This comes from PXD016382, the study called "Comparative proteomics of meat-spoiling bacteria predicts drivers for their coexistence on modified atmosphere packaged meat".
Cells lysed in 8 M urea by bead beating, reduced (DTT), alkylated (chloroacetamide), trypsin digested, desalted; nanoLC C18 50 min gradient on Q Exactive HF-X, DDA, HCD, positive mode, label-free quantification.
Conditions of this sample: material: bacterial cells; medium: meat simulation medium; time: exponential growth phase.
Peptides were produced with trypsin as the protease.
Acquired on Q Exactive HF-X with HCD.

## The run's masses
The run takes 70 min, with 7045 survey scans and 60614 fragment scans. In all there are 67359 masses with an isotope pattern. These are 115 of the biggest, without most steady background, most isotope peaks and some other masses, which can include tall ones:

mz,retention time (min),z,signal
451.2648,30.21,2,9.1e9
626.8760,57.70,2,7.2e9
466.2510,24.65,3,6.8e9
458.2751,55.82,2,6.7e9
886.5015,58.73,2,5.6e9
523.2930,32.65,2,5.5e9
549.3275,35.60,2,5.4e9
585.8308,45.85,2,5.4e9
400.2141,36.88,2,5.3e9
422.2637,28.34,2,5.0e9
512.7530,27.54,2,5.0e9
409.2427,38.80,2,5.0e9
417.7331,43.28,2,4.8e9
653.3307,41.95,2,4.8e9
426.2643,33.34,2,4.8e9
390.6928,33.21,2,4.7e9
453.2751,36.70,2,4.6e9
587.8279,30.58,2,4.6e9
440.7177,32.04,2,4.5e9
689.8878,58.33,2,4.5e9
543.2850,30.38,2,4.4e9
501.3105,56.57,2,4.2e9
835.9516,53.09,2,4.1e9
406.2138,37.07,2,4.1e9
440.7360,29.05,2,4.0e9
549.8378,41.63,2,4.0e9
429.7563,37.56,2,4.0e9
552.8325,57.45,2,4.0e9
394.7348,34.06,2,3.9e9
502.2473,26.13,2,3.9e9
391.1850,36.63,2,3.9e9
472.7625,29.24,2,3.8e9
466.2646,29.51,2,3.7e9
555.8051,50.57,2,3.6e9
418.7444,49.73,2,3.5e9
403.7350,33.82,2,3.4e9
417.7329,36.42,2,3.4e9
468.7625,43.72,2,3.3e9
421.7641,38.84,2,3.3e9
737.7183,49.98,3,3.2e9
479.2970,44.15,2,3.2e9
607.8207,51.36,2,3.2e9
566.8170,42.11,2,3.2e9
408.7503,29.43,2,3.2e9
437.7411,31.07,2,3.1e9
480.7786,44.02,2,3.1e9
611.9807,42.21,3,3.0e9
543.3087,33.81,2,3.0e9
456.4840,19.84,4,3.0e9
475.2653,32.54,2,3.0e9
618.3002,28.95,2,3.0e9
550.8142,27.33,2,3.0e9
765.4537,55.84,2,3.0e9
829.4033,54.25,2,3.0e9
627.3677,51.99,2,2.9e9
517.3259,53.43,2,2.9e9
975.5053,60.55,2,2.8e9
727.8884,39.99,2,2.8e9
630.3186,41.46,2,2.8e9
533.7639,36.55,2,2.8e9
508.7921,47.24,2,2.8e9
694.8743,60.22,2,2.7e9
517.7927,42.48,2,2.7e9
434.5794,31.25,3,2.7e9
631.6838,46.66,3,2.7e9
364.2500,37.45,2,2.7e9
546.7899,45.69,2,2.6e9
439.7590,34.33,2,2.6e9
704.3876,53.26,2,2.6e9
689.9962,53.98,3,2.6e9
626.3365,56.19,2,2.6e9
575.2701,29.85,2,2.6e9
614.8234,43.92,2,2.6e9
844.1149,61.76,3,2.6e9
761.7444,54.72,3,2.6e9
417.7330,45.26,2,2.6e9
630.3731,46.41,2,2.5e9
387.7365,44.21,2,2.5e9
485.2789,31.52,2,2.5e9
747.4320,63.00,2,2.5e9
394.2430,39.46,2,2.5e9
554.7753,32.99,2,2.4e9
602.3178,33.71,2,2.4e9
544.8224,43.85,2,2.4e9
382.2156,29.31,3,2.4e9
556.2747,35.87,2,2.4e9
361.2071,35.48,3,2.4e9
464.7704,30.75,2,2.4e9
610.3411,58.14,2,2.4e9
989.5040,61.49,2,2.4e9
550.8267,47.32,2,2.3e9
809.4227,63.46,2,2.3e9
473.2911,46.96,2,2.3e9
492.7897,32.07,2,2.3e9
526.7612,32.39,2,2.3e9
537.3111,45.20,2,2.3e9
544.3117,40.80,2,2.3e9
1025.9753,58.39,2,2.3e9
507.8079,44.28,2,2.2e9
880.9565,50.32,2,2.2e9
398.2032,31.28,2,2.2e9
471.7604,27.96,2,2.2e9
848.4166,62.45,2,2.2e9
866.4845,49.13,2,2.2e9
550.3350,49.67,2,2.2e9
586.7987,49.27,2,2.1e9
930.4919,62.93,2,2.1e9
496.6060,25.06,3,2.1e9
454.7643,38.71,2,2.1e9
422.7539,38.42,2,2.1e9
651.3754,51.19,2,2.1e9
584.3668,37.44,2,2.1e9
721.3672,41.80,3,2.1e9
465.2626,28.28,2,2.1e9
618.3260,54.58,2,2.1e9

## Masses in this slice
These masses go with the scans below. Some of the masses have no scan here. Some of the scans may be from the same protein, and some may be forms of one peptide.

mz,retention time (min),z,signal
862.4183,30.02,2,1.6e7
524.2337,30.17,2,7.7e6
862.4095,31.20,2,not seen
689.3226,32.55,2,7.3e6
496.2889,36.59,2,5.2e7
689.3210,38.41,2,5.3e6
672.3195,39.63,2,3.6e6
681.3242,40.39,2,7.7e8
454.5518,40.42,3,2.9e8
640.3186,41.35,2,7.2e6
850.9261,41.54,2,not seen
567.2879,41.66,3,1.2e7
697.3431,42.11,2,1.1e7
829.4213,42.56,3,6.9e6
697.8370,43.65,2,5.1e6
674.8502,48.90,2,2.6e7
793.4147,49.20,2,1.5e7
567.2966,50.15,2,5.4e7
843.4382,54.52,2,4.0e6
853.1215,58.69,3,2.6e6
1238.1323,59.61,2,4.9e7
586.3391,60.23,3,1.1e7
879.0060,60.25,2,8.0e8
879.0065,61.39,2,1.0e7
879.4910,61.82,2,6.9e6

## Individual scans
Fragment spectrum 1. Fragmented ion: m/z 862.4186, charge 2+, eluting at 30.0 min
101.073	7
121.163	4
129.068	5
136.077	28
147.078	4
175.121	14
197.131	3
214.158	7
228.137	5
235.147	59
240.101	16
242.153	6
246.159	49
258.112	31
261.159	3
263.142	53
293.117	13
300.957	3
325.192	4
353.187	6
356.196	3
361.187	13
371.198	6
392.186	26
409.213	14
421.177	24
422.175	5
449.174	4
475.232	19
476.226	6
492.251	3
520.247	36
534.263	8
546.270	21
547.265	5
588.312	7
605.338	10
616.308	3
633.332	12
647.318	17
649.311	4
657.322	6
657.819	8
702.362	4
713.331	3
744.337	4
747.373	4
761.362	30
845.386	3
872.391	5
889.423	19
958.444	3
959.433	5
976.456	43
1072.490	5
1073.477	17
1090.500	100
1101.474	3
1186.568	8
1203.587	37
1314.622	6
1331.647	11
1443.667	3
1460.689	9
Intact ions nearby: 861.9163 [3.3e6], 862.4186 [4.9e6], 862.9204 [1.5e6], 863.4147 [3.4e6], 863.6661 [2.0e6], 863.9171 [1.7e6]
Matches:
1. VYEQINSQNTANDAR isolated at M+1 (prob. 0.99)
Fragment assignments: 101.07: imm Q, 136.08: imm Y, 175.12: y1, 214.16: int. QI-CO, 228.14: int. IN, 235.15: a2, 240.10: int. EQ-H2O, 242.15: int. QI, 246.16: y2, 258.11: int. EQ, 263.14: b2, 293.12: int. YE, 353.19: int. EQI-H2O, 356.20: int. QIN, 361.19: y3, 371.20: int. EQI, 392.19: b3, 421.18: int. YEQ, 475.23: y4, 492.25: a4, 520.25: b4, 534.26: int. YEQI, 546.27: y5, 605.34: a5, 616.31: b5-NH3, 633.33: b5, 647.32: y6, 657.32: y12-H2O²⁺, 657.82: y12-NH3²⁺, 744.34: y7-NH3, 747.37: b6, 761.36: y7, 872.39: y8-NH3, 889.42: y8, 958.44: y9-H2O, 959.43: y9-NH3, 976.46: y9, 1072.49: y10-H2O, 1073.48: y10-NH3, 1090.50: y10, 1186.57: y11-NH3, 1203.59: y11, 1314.62: y12-NH3, 1331.65: y12, 1443.67: y13-NH3, 1460.69: y13

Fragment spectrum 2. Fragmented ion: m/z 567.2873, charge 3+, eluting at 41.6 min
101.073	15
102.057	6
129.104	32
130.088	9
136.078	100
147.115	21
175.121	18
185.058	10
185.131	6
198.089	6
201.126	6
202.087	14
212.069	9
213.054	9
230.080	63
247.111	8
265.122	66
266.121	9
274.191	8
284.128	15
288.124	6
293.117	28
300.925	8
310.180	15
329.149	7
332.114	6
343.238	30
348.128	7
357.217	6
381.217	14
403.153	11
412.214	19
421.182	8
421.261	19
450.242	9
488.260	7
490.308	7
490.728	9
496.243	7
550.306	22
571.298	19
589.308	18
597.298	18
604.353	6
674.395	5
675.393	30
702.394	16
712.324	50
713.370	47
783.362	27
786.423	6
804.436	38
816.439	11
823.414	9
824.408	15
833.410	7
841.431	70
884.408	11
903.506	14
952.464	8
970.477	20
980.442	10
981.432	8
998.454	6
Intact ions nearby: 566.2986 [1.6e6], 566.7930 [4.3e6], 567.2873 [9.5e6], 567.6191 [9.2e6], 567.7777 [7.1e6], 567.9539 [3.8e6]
Matches:
1. KIDMTLNTADTDAYK (prob. 0.99)
Fragment assignments: 129.10: y1-H2O, 130.09: y1-NH3, 136.08: imm Y, 147.12: y1, 288.12: int. TAD, 310.18: y2, 332.11: int. DTD, 348.13: int. DMT, 357.22: b3, 381.22: y3, 403.15: int. ADTD, 450.24: b8-H2O²⁺, 488.26: b4, 490.73: y9-H2O²⁺, 496.24: y4, 571.30: b5-H2O, 589.31: b5, 597.30: y5, 674.40: a6, 702.39: b6, 712.32: y6, 783.36: y7, 816.44: b7, 884.41: y8, 980.44: y9-H2O, 981.43: y9-NH3, 998.45: y9
Probable co-eluting peptide: DNVEANFPVK [z=2] - 230.08: b2, 329.15: b3, 343.24: y3, 490.31: y4, 604.35: y5, 675.39: y6, 804.44: y7, 903.51: y8

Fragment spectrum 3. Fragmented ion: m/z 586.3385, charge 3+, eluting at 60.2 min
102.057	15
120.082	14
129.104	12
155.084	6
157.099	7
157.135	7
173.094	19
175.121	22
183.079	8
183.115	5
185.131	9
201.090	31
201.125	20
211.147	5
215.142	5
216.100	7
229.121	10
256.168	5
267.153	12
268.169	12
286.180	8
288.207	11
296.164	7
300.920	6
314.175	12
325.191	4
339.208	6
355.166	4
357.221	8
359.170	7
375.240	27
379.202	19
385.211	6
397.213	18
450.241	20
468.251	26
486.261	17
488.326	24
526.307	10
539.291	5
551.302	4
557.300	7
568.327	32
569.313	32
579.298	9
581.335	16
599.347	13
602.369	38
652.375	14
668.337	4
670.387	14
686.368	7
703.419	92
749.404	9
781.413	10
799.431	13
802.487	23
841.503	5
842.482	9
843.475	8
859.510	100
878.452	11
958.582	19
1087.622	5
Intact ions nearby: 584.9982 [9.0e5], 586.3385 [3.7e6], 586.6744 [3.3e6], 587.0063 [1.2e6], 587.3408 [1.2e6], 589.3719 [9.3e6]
Matches:
1. EALTALAEVGVTNLSLR (prob. 0.99)
Fragment assignments: 102.06: a1, 129.10: int. VG-CO, 157.10: int. VG, 157.14: int. AL-CO, 173.09: a2, 175.12: y1, 183.08: b2-H2O, 183.12: int. VT-H2O, 185.13: int. AL, 201.09: b2, 201.13: int. VT, 215.14: int. LT, 216.10: int. TN, 229.12: int. EV, 256.17: int. ALA, 286.18: a3, 288.21: y2, 296.16: b3-H2O, 314.18: b3, 375.24: y3, 385.21: int. ALAE, 397.21: b4-H2O, 468.25: b5-H2O, 486.26: b5, 488.33: y4, 581.34: b6-H2O, 599.35: b6, 602.37: y5, 652.38: b7-H2O, 670.39: b7, 703.42: y6, 781.41: b8-H2O, 799.43: b8, 802.49: y7, 841.50: y8-H2O, 842.48: y8-NH3, 859.51: y8, 958.58: y9, 1087.62: y10

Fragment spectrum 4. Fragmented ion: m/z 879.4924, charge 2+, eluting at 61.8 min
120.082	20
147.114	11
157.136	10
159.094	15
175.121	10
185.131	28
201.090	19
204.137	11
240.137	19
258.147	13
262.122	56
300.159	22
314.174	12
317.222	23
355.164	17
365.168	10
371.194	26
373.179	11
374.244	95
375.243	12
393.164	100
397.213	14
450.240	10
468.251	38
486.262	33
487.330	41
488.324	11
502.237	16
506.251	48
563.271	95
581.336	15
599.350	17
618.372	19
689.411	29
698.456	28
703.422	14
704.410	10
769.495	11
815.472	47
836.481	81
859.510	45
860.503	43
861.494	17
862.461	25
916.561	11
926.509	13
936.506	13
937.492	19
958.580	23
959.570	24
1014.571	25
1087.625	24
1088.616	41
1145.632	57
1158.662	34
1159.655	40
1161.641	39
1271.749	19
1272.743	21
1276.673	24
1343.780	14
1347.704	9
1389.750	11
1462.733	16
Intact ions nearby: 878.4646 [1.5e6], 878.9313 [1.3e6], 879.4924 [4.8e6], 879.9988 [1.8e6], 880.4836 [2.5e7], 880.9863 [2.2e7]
Compared with scan 3, this peptide measures about 0.98 Da heavier. Recurring here: scan 3's b2, b3, b5, b6, y1, y3 and y4. Moved by the same mass: scan 3's y6 to 704.41, y8 to 860.50, y9 to 959.57, y10 to 1088.62.
Matches:
1. EALTALAEVGVTN(deam)LSLR (prob. 0.50)
Fragment assignments: 175.12: y1, 201.09: b2, 314.17: b3, 375.24: y3, 397.21: b4-H2O, 468.25: b5-H2O, 486.26: b5, 488.32: y4, 581.34: b6-H2O, 599.35: b6, 704.41: y6, 860.50: y8, 937.49: b10-H2O, 959.57: y9, 1088.62: y10, 1159.66: y11, 1272.74: y12, 1343.78: y13

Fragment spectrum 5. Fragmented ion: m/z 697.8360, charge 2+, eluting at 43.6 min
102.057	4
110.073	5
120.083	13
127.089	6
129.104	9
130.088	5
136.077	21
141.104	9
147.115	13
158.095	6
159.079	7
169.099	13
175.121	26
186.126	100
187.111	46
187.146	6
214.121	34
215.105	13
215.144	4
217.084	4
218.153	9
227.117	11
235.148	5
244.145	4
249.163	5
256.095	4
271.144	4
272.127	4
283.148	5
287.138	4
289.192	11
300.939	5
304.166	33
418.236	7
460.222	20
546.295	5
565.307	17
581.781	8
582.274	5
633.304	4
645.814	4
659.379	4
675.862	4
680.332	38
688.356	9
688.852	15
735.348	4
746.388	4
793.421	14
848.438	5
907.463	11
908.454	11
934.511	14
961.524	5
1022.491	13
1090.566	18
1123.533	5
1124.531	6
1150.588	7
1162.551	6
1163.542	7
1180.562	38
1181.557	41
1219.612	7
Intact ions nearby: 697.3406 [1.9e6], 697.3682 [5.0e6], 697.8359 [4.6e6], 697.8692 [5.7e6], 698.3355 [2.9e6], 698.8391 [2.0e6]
Matches:
1. N(deam)VGTDNIDFEAAK (prob. 0.60)
2. NVGTDNIDFEAAK isolated at M+1 (prob. 0.30)
Fragment assignments (first sequence): 102.06: imm E, 120.08: imm F, 129.10: y1-H2O, 130.09: y1-NH3, 147.12: y1, 187.11: a2, 215.11: b2, 218.15: y2, 272.13: b3, 289.19: y3, 418.24: y4, 565.31: y5, 581.78: y11-H2O²⁺, 582.27: y11-NH3²⁺, 680.33: y6, 793.42: y7, 907.46: y8, 1022.49: y9, 1123.53: y10, 1124.53: y10 iso1, 1162.55: y11-H2O, 1163.54: y11-NH3, 1180.56: y11, 1181.56: y11 iso1

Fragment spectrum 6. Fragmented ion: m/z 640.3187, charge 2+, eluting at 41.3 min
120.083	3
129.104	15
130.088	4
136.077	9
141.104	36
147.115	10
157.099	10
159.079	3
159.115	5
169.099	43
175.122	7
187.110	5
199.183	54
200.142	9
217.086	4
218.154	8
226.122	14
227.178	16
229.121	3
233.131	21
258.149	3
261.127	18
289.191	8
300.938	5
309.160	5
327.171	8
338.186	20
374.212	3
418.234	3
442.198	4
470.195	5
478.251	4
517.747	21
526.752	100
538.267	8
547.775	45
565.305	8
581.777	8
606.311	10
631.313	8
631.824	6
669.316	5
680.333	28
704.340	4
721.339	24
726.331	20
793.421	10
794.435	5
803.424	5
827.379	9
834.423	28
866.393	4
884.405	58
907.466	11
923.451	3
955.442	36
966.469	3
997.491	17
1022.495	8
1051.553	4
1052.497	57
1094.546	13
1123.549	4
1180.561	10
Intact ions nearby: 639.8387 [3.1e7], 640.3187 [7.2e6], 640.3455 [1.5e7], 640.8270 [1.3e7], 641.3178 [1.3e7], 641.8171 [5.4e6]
Matches:
1. VGTDNIDFEAAK (prob. 0.99)
Fragment assignments: 120.08: imm F, 129.10: a2, 130.09: y1-NH3, 147.12: y1, 157.10: b2, 200.14: y2-H2O, 218.15: y2, 258.15: b3, 289.19: y3, 418.23: y4, 470.20: b5-NH3, 565.31: y5, 581.78: y11-H2O²⁺, 631.31: p-H2O²⁺, 680.33: y6, 793.42: y7, 907.47: y8, 1022.50: y9, 1123.55: y10, 1180.56: y11

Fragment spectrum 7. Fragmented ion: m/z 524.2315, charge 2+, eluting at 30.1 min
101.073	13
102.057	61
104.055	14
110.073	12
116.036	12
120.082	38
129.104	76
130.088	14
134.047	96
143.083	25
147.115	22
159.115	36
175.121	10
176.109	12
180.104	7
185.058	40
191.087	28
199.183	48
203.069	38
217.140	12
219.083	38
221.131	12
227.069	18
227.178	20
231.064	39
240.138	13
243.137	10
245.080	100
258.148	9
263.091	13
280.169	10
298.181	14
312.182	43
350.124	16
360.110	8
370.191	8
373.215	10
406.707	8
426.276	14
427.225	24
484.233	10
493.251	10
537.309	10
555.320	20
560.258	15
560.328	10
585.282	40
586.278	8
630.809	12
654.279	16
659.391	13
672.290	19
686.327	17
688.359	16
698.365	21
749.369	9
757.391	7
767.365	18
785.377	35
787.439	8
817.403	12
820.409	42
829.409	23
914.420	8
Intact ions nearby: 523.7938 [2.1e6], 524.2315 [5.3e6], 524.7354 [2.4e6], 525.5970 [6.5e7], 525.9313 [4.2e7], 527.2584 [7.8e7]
Matches:
1. DDEKPSLED (prob. 0.99)
Fragment assignments: 102.06: imm E, 116.04: y1-H2O, 134.05: y1, 203.07: a2, 231.06: b2, 245.08: y2-H2O, 263.09: y2, 280.17: int. PSL-H2O, 298.18: int. PSL, 360.11: b3, 426.28: int. KPSL, 427.23: int. PSLE, 560.26: y5, 654.28: b6-H2O, 672.29: b6, 688.36: y6, 767.37: b7-H2O, 785.38: b7, 817.40: y7, 914.42: b8

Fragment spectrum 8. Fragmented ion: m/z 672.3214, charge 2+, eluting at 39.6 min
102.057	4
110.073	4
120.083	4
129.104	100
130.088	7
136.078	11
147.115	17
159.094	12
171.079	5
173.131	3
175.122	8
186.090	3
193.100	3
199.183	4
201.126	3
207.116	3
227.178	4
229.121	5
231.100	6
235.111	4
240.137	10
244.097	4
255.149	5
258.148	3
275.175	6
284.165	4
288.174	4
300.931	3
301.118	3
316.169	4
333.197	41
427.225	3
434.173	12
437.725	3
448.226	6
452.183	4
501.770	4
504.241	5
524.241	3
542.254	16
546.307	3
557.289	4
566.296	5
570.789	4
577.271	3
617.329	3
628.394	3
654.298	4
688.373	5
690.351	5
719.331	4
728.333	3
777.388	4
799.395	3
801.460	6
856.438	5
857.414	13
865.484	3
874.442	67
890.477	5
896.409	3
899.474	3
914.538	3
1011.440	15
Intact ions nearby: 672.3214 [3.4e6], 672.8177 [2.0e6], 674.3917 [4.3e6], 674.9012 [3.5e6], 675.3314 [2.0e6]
Matches:
1. D(-h2o)DEKPSLEDWK (prob. 0.40)
2. DD(-h2o)EKPSLEDWK (prob. 0.40)
3. DDE(-h2o)KPSLEDWK (prob. 0.10)
Fragment assignments (first sequence): 102.06: imm E, 129.10: y1-H2O, 130.09: y1-NH3, 147.12: y1, 159.09: imm W, 173.13: int. SL-CO, 201.13: int. SL, 240.14: int. EK-H2O, 258.15: int. EK, 316.17: y2-NH3, 333.20: y2, 427.23: int. PSLE, 437.73: y7²⁺, 448.23: y3, 452.18: b4-H2O, 501.77: y8²⁺, 542.25: int. PSLED, 557.29: y9-H2O²⁺, 566.30: y9²⁺, 577.27: y4, 690.35: y5, 728.33: int. PSLEDW, 777.39: y6, 856.44: y7-H2O, 857.41: y7-NH3, 874.44: y7, 896.41: b8, 1011.44: b9

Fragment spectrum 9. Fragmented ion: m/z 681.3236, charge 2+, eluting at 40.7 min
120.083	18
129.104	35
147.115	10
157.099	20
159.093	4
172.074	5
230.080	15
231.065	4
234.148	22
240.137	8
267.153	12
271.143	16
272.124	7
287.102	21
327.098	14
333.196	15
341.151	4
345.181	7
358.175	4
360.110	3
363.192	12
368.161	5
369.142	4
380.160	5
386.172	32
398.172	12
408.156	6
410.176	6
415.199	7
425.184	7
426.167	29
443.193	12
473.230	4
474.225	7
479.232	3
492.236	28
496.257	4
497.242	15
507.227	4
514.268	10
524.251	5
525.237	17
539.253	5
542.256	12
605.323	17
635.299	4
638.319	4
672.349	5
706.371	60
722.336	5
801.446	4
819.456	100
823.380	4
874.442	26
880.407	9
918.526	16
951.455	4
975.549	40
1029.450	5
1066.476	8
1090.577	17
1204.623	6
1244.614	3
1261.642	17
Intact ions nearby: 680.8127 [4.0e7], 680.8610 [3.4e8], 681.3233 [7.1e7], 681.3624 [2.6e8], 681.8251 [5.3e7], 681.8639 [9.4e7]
Against scan 7, this peptide measures about 314.18 Da heavier. The peaks in common include that scan's b2 and b3. Shifted by that mass: that scan's y5 to 874.44 (y7 here).
Matches:
1. DDEKPSLEDWK (prob. 0.90)
Fragment assignments: 129.10: y1-H2O, 147.12: y1, 159.09: imm W, 231.07: b2, 333.20: y2, 360.11: b3, 672.35: y5-H2O, 874.44: y7, 1029.45: b9
Probable co-eluting peptide: FFDAGTSGGMSGAR [z=2] - 410.18: b3, 635.30: y7, 722.34: y8, 823.38: y9, 880.41: y10, 1066.48: y12

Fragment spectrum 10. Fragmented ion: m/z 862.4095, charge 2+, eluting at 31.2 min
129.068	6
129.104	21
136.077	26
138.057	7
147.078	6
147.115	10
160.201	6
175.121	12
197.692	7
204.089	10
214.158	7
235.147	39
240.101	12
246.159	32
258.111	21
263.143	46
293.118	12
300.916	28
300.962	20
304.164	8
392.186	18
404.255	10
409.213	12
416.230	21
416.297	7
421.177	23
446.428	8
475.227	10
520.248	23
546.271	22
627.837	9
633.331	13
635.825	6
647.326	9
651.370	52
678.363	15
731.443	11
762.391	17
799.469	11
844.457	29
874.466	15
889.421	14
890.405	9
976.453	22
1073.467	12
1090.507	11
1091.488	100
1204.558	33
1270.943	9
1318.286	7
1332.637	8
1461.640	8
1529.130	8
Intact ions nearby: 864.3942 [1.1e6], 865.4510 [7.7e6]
Matches:
1. VYEQIN(deam)SQNTANDAR (prob. 0.98)
Fragment assignments: 136.08: imm Y, 175.12: y1, 235.15: a2, 240.10: int. EQ-H2O, 246.16: y2, 258.11: int. EQ, 263.14: b2, 293.12: int. YE, 392.19: b3, 421.18: int. YEQ, 475.23: y4, 520.25: b4, 546.27: y5, 633.33: b5, 647.33: y6, 889.42: y8, 976.45: y9, 1073.47: y10-H2O, 1091.49: y10, 1204.56: y11, 1332.64: y12, 1461.64: b13-NH3

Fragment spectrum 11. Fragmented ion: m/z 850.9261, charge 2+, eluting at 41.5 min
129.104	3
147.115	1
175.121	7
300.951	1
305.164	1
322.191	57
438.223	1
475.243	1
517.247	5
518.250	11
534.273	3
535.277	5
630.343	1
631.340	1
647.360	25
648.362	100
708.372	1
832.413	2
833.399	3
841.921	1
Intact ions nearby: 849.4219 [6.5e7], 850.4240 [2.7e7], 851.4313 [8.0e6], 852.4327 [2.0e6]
Matches:
1. KIDMTLNTADTDAYK isolated at M+1 (prob. 0.40)
Fragment assignments: 147.12: y1

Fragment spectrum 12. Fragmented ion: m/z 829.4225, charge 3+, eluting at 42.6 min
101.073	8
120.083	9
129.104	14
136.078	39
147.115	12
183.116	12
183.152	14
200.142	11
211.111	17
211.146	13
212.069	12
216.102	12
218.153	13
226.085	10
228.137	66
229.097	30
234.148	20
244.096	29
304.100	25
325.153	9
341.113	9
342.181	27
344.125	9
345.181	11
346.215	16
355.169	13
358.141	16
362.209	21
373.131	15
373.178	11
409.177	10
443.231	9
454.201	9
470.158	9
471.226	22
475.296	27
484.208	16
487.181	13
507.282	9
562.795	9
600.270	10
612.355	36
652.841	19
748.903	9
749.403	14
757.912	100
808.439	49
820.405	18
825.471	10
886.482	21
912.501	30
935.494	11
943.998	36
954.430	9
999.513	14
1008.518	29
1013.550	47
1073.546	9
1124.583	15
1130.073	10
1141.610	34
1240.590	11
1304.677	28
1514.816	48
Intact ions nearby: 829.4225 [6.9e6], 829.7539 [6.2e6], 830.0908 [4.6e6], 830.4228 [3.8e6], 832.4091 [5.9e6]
Matches:
1. INNEEN(deam)GVTPLYQTSNVHLQSK (prob. 0.99)
Fragment assignments: 101.07: imm Q, 129.10: y1-H2O, 136.08: imm Y, 147.12: y1, 183.15: int. PL-CO, 200.14: a2, 211.11: b2-NH3, 211.15: int. PL, 216.10: int. QS, 226.09: int. NE-H2O, 228.14: b2, 229.10: int. NN, 234.15: y2, 244.10: int. NE, 325.15: b3-NH3, 342.18: b3, 345.18: y3-NH3, 358.14: int. NNE, 362.21: y3, 373.18: int. N(deam)GVT, 443.23: a4, 454.20: b4-NH3, 471.23: b4, 475.30: y4, 487.18: int. NNEE, 507.28: y9²⁺, 562.80: y10-NH3²⁺, 600.27: b5, 612.36: y5, 652.84: y11²⁺, 748.90: y13-H2O²⁺, 749.40: y13-NH3²⁺, 757.91: y13²⁺, 808.44: y14²⁺, 825.47: y7, 886.48: y16²⁺, 912.50: y8, 944.00: y17²⁺, 954.43: b9-H2O, 999.51: y18-H2O²⁺, 1008.52: y18²⁺, 1013.55: y9, 1124.58: y10-NH3, 1130.07: y20²⁺, 1141.61: y10, 1304.68: y11, 1514.82: y13

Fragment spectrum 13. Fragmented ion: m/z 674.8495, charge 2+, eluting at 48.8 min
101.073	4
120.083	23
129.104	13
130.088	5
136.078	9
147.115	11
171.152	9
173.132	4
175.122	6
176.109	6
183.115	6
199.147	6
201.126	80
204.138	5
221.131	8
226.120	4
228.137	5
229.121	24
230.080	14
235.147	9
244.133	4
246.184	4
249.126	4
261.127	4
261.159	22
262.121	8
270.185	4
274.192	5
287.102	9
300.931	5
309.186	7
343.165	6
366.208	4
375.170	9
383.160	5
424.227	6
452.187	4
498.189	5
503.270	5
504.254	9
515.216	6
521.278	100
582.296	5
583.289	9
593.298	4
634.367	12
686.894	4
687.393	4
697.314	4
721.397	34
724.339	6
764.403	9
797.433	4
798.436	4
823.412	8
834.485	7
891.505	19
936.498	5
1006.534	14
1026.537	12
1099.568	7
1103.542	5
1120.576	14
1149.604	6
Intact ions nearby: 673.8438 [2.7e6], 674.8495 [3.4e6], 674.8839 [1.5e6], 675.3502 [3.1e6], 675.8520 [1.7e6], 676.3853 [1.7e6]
Matches:
1. DLNDGLSLPYNK (prob. 0.99)
Fragment assignments: 129.10: y1-H2O, 130.09: y1-NH3, 136.08: imm Y, 147.12: y1, 201.13: a2, 228.14: int. LN, 229.12: b2, 230.08: int. ND, 244.13: y2-NH3, 261.13: int. PY, 261.16: y2, 287.10: int. NDG, 343.17: b3, 375.17: int. PYN, 424.23: y3, 498.19: b5-NH3, 503.27: y4-H2O, 504.25: y4-NH3, 515.22: b5, 521.28: y4, 634.37: y5, 721.40: y6, 834.49: y7, 891.51: y8, 1006.53: y9, 1103.54: y10-NH3, 1120.58: y10

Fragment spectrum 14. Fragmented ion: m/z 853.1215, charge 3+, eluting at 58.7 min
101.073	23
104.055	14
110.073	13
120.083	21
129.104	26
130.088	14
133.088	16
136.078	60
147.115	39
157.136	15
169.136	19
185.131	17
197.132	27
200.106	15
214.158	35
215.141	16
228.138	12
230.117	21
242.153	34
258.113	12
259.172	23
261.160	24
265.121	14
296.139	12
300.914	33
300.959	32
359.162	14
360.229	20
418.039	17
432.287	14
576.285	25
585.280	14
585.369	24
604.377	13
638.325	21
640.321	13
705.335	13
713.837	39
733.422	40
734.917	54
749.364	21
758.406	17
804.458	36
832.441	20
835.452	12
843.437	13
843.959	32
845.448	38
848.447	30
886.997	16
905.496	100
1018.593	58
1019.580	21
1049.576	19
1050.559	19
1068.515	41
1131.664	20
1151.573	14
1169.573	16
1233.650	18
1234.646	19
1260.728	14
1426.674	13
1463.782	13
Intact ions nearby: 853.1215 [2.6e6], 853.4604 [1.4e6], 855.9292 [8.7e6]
Matches:
1. SAHPNIEVGYTQELLTAETATLAK (prob. 0.99)
Fragment assignments: 101.07: imm Q, 110.07: imm H, 129.10: y1-H2O, 130.09: y1-NH3, 136.08: imm Y, 147.12: y1, 296.14: b3, 359.16: int. TQE, 432.29: y4, 576.29: b11-H2O²⁺, 585.28: b11²⁺, 604.38: y6, 640.32: b12-H2O²⁺, 705.34: b13-NH3²⁺, 713.84: b13²⁺, 733.42: y7, 749.36: b7, 804.46: y8, 848.45: b8, 905.50: y9, 1018.59: y10, 1068.52: b10, 1131.66: y11, 1151.57: b11-H2O, 1169.57: b11, 1260.73: y12, 1426.67: b13

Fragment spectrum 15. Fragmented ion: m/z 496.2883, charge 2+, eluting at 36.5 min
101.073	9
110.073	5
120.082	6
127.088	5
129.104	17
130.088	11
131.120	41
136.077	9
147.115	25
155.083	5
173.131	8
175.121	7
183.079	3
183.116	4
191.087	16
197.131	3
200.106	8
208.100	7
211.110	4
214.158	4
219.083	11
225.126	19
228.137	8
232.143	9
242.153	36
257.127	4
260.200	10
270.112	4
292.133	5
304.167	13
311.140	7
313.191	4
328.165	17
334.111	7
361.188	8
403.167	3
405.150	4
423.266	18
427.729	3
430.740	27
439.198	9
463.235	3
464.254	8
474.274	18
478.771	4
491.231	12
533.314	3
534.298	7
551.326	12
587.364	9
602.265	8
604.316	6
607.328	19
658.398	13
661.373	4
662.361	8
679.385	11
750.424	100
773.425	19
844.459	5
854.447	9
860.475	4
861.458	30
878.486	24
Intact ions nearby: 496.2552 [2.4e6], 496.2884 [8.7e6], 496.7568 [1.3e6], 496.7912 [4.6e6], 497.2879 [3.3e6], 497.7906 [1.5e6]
Matches:
1. IQAQQYLK (prob. 0.99)
Fragment assignments: 101.07: imm Q, 129.10: y1-H2O, 130.09: y1-NH3, 136.08: imm Y, 147.12: y1, 200.11: int. QA, 214.16: a2, 225.13: b2-NH3, 242.15: b2, 257.13: int. QQ, 260.20: y2, 292.13: int. QY, 313.19: b3, 328.17: int. QAQ, 423.27: y3, 491.23: int. AQQY, 533.31: y4-H2O, 534.30: y4-NH3, 551.33: y4, 662.36: y5-NH3, 679.39: y5, 750.42: y6, 861.46: y7-NH3, 878.49: y7
Probable co-eluting peptide: M(ox)ADAIIEGR [z=2] - 175.12: y1, 219.08: b2, 232.14: y2, 334.11: b3, 361.19: y3, 405.15: b4, 474.27: y4, 658.40: y6, 773.43: y7, 844.46: y8

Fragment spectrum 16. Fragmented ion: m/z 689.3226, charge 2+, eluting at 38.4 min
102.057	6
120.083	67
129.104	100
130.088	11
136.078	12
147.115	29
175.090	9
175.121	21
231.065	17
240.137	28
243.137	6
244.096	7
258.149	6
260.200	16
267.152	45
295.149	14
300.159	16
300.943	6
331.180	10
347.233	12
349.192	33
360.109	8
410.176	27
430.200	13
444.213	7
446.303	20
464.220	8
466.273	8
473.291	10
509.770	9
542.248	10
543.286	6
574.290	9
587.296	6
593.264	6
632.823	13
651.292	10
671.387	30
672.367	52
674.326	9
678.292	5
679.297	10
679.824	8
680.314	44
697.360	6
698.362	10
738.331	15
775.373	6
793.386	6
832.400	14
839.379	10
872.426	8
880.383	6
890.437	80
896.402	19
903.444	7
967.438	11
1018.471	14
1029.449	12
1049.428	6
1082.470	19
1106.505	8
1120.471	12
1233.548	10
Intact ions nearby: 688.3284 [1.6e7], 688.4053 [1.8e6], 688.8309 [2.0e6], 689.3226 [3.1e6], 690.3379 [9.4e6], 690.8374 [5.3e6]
Relative to scan 9, the neutral mass is about 16.00 Da heavier. Shared peaks include that scan's b2, b3, b9 and y1. Shifted by that mass: scan 9's y2 to 349.19, y7 to 890.44.
Matches:
1. DDEKPSLEDW(ox)K (prob. 0.90)
Fragment assignments: 102.06: imm E, 129.10: y1-H2O, 130.09: y1-NH3, 147.12: y1, 231.07: b2, 331.18: y2-H2O, 349.19: y2, 360.11: b3, 464.22: y3, 509.77: y8²⁺, 574.29: y9²⁺, 593.26: y4, 680.31: p-H2O²⁺, 775.37: y6-H2O, 793.39: y6, 872.43: y7-H2O, 890.44: y7, 1029.45: b9

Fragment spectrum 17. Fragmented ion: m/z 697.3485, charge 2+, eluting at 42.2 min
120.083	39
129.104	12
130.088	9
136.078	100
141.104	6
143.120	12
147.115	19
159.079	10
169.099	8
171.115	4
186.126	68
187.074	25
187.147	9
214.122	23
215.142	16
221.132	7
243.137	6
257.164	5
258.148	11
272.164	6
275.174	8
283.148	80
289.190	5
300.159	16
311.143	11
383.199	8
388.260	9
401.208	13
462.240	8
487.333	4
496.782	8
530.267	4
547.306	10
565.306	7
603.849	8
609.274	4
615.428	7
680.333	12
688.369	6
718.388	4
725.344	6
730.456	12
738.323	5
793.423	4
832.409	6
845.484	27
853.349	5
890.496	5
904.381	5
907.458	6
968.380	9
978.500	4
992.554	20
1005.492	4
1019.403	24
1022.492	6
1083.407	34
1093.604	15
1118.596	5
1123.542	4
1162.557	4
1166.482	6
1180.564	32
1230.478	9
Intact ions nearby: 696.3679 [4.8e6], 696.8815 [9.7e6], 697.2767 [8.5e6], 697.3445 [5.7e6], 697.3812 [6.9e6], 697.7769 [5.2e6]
Relative to scan 6, the neutral mass is about 114.06 Da heavier. The peaks in common include that scan's y3, y5, y6, y7, y8, y9, y10 and y11.
Matches:
1. NVGTDNIDFEAAK (prob. 0.90)
Fragment assignments: 120.08: imm F, 129.10: y1-H2O, 130.09: y1-NH3, 147.12: y1, 186.13: a2, 214.12: b2, 258.15: int. VGT, 272.16: y3-NH3, 289.19: y3, 401.21: y4-NH3, 565.31: y5, 680.33: y6, 793.42: y7, 907.46: y8, 1022.49: y9, 1123.54: y10, 1162.56: y11-H2O, 1180.56: y11
Probable co-eluting peptide: YFDDDEM(ox)WEK [z=2] - 311.14: b2, 462.24: y3, 609.27: y4, 738.32: y5, 853.35: y6, 968.38: y7, 1083.41: y8, 1230.48: y9

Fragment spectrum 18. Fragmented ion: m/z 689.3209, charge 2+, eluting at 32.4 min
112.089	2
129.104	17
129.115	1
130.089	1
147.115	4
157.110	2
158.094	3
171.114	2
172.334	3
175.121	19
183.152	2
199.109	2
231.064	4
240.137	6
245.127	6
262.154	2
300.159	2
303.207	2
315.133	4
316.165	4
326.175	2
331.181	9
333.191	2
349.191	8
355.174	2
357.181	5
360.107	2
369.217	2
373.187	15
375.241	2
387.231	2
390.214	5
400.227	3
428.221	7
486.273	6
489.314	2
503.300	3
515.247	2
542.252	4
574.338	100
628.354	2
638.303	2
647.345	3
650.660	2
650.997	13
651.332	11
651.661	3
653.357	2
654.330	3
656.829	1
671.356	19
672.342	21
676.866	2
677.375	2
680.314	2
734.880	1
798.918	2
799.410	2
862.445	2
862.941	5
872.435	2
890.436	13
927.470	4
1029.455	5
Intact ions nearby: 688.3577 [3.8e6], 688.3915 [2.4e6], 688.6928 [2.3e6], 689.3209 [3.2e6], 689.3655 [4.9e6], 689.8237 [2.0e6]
Matches:
1. DDEKPSLEDW(ox)K (prob. 0.40)
Fragment assignments: 129.10: y1-H2O, 130.09: y1-NH3, 147.12: y1, 231.06: b2, 331.18: y2-H2O, 349.19: y2, 360.11: b3, 680.31: p-H2O²⁺, 890.44: y7, 1029.46: b9

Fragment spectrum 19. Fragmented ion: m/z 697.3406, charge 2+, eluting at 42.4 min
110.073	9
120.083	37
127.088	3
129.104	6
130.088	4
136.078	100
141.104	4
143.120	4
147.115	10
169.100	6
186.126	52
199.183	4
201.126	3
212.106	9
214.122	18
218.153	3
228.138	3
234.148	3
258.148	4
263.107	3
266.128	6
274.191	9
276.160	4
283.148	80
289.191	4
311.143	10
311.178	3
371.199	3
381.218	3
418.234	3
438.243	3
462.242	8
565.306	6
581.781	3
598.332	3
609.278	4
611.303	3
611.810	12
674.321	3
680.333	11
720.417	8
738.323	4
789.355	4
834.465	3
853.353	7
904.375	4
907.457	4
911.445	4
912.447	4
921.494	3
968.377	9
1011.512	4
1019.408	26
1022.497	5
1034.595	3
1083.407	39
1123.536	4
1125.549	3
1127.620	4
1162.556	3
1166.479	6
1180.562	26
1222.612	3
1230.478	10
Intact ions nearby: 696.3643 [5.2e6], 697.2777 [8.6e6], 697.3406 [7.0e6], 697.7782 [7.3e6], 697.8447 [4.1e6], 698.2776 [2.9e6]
The same precursor as scan 17 and at about the same time. Recurring here: scan 17's y1, y3, y5, y6, y8, y9, y10 and y11.
Matches:
1. NVGTDNIDFEAAK (prob. 0.99)
Fragment assignments: 120.08: imm F, 129.10: y1-H2O, 130.09: y1-NH3, 147.12: y1, 186.13: a2, 201.13: y2-NH3, 214.12: b2, 218.15: y2, 258.15: int. VGT, 289.19: y3, 418.23: y4, 565.31: y5, 581.78: y11-H2O²⁺, 680.33: y6, 907.46: y8, 1022.50: y9, 1123.54: y10, 1162.56: y11-H2O, 1180.56: y11
Probable co-eluting peptide: YFDDDEM(ox)WEK [z=2] - 276.16: y2, 311.14: b2, 462.24: y3, 609.28: y4, 738.32: y5, 853.35: y6, 968.38: y7, 1083.41: y8, 1230.48: y9

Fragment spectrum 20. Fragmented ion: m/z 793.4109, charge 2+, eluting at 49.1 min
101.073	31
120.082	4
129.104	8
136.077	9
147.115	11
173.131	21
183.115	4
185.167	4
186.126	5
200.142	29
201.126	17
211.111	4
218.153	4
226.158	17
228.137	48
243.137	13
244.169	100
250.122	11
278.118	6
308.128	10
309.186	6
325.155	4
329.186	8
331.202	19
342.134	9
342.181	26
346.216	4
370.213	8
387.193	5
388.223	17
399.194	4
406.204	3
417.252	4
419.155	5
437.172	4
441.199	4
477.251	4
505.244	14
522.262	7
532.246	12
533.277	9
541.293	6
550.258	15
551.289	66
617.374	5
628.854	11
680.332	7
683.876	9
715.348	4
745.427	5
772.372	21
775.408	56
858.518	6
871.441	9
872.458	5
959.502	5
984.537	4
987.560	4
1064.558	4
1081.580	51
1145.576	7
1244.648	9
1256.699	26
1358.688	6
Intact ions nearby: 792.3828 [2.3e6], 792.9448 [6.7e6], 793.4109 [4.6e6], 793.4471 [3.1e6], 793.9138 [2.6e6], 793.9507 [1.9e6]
Matches:
1. NLNYPLVGYQNYK (prob. 0.90)
Fragment assignments: 101.07: imm Q, 129.10: y1-H2O, 136.08: imm Y, 147.12: y1, 200.14: a2, 211.11: b2-NH3, 228.14: b2, 325.16: b3-NH3, 342.18: b3, 477.25: a4, 505.24: b4, 541.29: y9²⁺, 715.35: y5, 772.37: y6, 871.44: y7, 1064.56: y9-NH3, 1081.58: y9, 1145.58: b10-NH3, 1244.65: y10, 1358.69: y11
Probable co-eluting peptide: SLQPTAEIQSLAAQK [z=2] - 201.13: b2, 329.19: b3, 417.25: y4, 745.43: y7, 858.52: y8, 987.56: y9, 1256.70: y12

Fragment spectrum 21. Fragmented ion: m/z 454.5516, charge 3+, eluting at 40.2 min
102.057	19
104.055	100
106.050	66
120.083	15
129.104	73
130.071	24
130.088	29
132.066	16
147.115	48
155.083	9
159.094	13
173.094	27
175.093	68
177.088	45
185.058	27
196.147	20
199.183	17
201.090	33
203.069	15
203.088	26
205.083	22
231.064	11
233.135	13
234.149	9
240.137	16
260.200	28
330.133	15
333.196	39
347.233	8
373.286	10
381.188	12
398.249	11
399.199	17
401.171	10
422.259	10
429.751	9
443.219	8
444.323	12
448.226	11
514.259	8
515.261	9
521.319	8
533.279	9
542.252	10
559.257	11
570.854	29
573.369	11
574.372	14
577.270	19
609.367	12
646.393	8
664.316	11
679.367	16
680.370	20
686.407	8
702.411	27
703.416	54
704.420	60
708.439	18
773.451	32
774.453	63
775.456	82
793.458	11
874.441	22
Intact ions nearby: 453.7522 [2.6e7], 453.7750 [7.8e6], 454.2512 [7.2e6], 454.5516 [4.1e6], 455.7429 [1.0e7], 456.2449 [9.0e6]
The same neutral mass as scan 9, in a different charge state and at about the same time. The peaks in common include that scan's b2, y1, y2 and y7.
Matches:
1. DDEKPSLEDWK (prob. 0.90)
Fragment assignments: 102.06: imm E, 129.10: y1-H2O, 130.09: y1-NH3, 147.12: y1, 159.09: imm W, 203.07: a2, 231.06: b2, 333.20: y2, 448.23: y3, 559.26: y4-H2O, 577.27: y4, 874.44: y7

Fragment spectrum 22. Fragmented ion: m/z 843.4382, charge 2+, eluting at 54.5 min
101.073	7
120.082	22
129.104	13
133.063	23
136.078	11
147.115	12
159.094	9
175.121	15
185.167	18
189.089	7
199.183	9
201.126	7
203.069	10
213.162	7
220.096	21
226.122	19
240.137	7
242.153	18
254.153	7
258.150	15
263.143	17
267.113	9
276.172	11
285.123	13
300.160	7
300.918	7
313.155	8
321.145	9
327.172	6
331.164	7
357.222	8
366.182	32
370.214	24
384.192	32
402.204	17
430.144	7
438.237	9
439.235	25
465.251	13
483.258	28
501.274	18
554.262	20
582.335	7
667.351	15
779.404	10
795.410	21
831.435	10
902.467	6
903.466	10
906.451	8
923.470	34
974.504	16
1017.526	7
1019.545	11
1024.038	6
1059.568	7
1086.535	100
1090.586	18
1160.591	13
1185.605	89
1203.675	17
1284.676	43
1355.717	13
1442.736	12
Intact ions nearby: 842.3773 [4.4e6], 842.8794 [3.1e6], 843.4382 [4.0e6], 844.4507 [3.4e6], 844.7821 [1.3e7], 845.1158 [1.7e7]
Matches:
1. GSVSAVVYQQLDYTR (prob. 0.99)
Fragment assignments: 101.07: imm Q, 136.08: imm Y, 175.12: y1, 226.12: b3-H2O, 240.14: int. VSA-H2O, 242.15: int. QL, 258.15: int. VSA, 263.14: int. VY, 276.17: y2, 313.16: b4-H2O, 331.16: b4, 370.21: int. QQL, 384.19: b5-H2O, 402.20: b5, 439.24: y3, 483.26: b6-H2O, 501.27: b6, 554.26: y4, 582.34: b7-H2O, 667.35: y5, 795.41: y6, 906.45: y7-NH3, 923.47: y7, 1086.54: y8, 1185.61: y9, 1284.68: y10, 1355.72: y11, 1442.74: y12

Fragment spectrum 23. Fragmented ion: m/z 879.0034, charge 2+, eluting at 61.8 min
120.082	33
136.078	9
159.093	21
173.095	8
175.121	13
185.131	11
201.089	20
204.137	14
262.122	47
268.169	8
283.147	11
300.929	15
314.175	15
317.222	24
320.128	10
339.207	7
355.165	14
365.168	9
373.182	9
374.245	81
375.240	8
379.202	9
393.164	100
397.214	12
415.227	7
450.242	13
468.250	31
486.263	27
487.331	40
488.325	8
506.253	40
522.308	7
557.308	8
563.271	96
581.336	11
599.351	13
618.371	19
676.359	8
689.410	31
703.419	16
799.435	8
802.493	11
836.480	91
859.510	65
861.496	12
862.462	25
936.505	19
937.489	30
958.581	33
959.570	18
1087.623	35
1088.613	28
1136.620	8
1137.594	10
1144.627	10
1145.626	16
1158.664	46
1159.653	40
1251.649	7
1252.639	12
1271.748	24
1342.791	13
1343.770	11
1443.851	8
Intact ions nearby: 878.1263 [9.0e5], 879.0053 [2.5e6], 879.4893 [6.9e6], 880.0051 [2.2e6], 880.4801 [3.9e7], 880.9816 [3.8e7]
The same neutral mass as scan 3, at another charge, but 2 min later. Recurring here: that scan's y1, y3, y4, y6, y7, y8, y9 and y10.
Matches:
1. EALTALAEVGVTNLSLR (prob. 0.99)
Fragment assignments: 173.10: a2, 175.12: y1, 201.09: b2, 314.18: b3, 375.24: y3, 397.21: b4-H2O, 415.23: b4, 468.25: b5-H2O, 486.26: b5, 488.33: y4, 581.34: b6-H2O, 599.35: b6, 703.42: y6, 799.44: b8, 802.49: y7, 859.51: y8, 958.58: y9, 1087.62: y10, 1158.66: y11, 1271.75: y12, 1342.79: y13

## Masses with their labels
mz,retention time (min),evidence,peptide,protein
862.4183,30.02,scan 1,VYEQINSQNTANDAR isolated at M+1,"Oligopeptide ABC transporter, periplasmic oligopeptide-binding protein OppA (TC 3.A.1.5.1) (A0ABM9V7F6)"
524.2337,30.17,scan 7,DDEKPSLED,D-2-hydroxyacid dehydrogenase (A0A9Q3SW06)
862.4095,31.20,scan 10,VYEQIN(deam)SQNTANDAR,"Oligopeptide ABC transporter, periplasmic oligopeptide-binding protein OppA (TC 3.A.1.5.1) (A0ABM9V7F6)"
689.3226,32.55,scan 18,DDEKPSLEDW(ox)K (only a guess),"D-2-hydroxyacid dehydrogenase (A0A9Q3SW06), if the peptide is right"
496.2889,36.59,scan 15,IQAQQYLK,"Oligopeptide ABC transporter, periplasmic oligopeptide-binding protein OppA (TC 3.A.1.5.1) (A0ABM9V7F6)"
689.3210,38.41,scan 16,DDEKPSLEDW(ox)K,D-2-hydroxyacid dehydrogenase (A0A9Q3SW06)
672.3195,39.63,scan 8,D(-h2o)DEKPSLEDWK (site uncertain),D-2-hydroxyacid dehydrogenase (A0A9Q3SW06)
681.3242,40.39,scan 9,DDEKPSLEDWK,D-2-hydroxyacid dehydrogenase (A0A9Q3SW06)
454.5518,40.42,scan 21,DDEKPSLEDWK,D-2-hydroxyacid dehydrogenase (A0A9Q3SW06)
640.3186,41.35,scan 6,VGTDNIDFEAAK,D-2-hydroxyacid dehydrogenase (A0A9Q3SW06)
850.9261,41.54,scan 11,KIDMTLNTADTDAYK isolated at M+1 (only a guess),"Oligopeptide ABC transporter, periplasmic oligopeptide-binding protein OppA (TC 3.A.1.5.1) (A0ABM9V7F6), if the peptide is right"
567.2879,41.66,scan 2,KIDMTLNTADTDAYK,"Oligopeptide ABC transporter, periplasmic oligopeptide-binding protein OppA (TC 3.A.1.5.1) (A0ABM9V7F6)"
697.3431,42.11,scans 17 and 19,NVGTDNIDFEAAK,D-2-hydroxyacid dehydrogenase (A0A9Q3SW06)
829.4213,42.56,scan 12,INNEEN(deam)GVTPLYQTSNVHLQSK,"Oligopeptide ABC transporter, periplasmic oligopeptide-binding protein OppA (TC 3.A.1.5.1) (A0ABM9V7F6)"
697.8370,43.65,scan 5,N(deam)VGTDNIDFEAAK (uncertain),D-2-hydroxyacid dehydrogenase (A0A9Q3SW06)
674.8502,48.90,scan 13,DLNDGLSLPYNK,"Oligopeptide ABC transporter, periplasmic oligopeptide-binding protein OppA (TC 3.A.1.5.1) (A0ABM9V7F6)"
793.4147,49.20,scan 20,NLNYPLVGYQNYK,"Oligopeptide ABC transporter, periplasmic oligopeptide-binding protein OppA (TC 3.A.1.5.1) (A0ABM9V7F6)"
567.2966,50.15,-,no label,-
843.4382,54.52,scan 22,GSVSAVVYQQLDYTR,D-2-hydroxyacid dehydrogenase (A0A9Q3SW06)
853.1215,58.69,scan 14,SAHPNIEVGYTQELLTAETATLAK,D-2-hydroxyacid dehydrogenase (A0A9Q3SW06)
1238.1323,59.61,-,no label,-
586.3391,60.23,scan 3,EALTALAEVGVTNLSLR,D-2-hydroxyacid dehydrogenase (A0A9Q3SW06)
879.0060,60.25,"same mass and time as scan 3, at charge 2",EALTALAEVGVTNLSLR,D-2-hydroxyacid dehydrogenase (A0A9Q3SW06)
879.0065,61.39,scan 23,EALTALAEVGVTNLSLR,D-2-hydroxyacid dehydrogenase (A0A9Q3SW06)
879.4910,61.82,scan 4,EALTALAEVGVTN(deam)LSLR (uncertain),"D-2-hydroxyacid dehydrogenase (A0A9Q3SW06), if the peptide is right"

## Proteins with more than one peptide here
- Scans 1, 2, 10, 12, 13, 15 and 20: 6 peptides of Oligopeptide ABC transporter, periplasmic oligopeptide-binding protein OppA (TC 3.A.1.5.1) (C122C_1493, A0ABM9V7F6). These scans cover residues 347-366, 376-390, 468-482, 492-513 and 517-529 of its 532 residues. Scan 11 may belong here too.
- Scans 3, 5, 6, 7, 8, 9, 14, 16, 17, 19, 21, 22 and 23: 7 peptides of D-2-hydroxyacid dehydrogenase (C122C_0985, A0A9Q3SW06). These scans cover residues 10-89 of its 331 residues. Scans 4 and 18 may belong here too.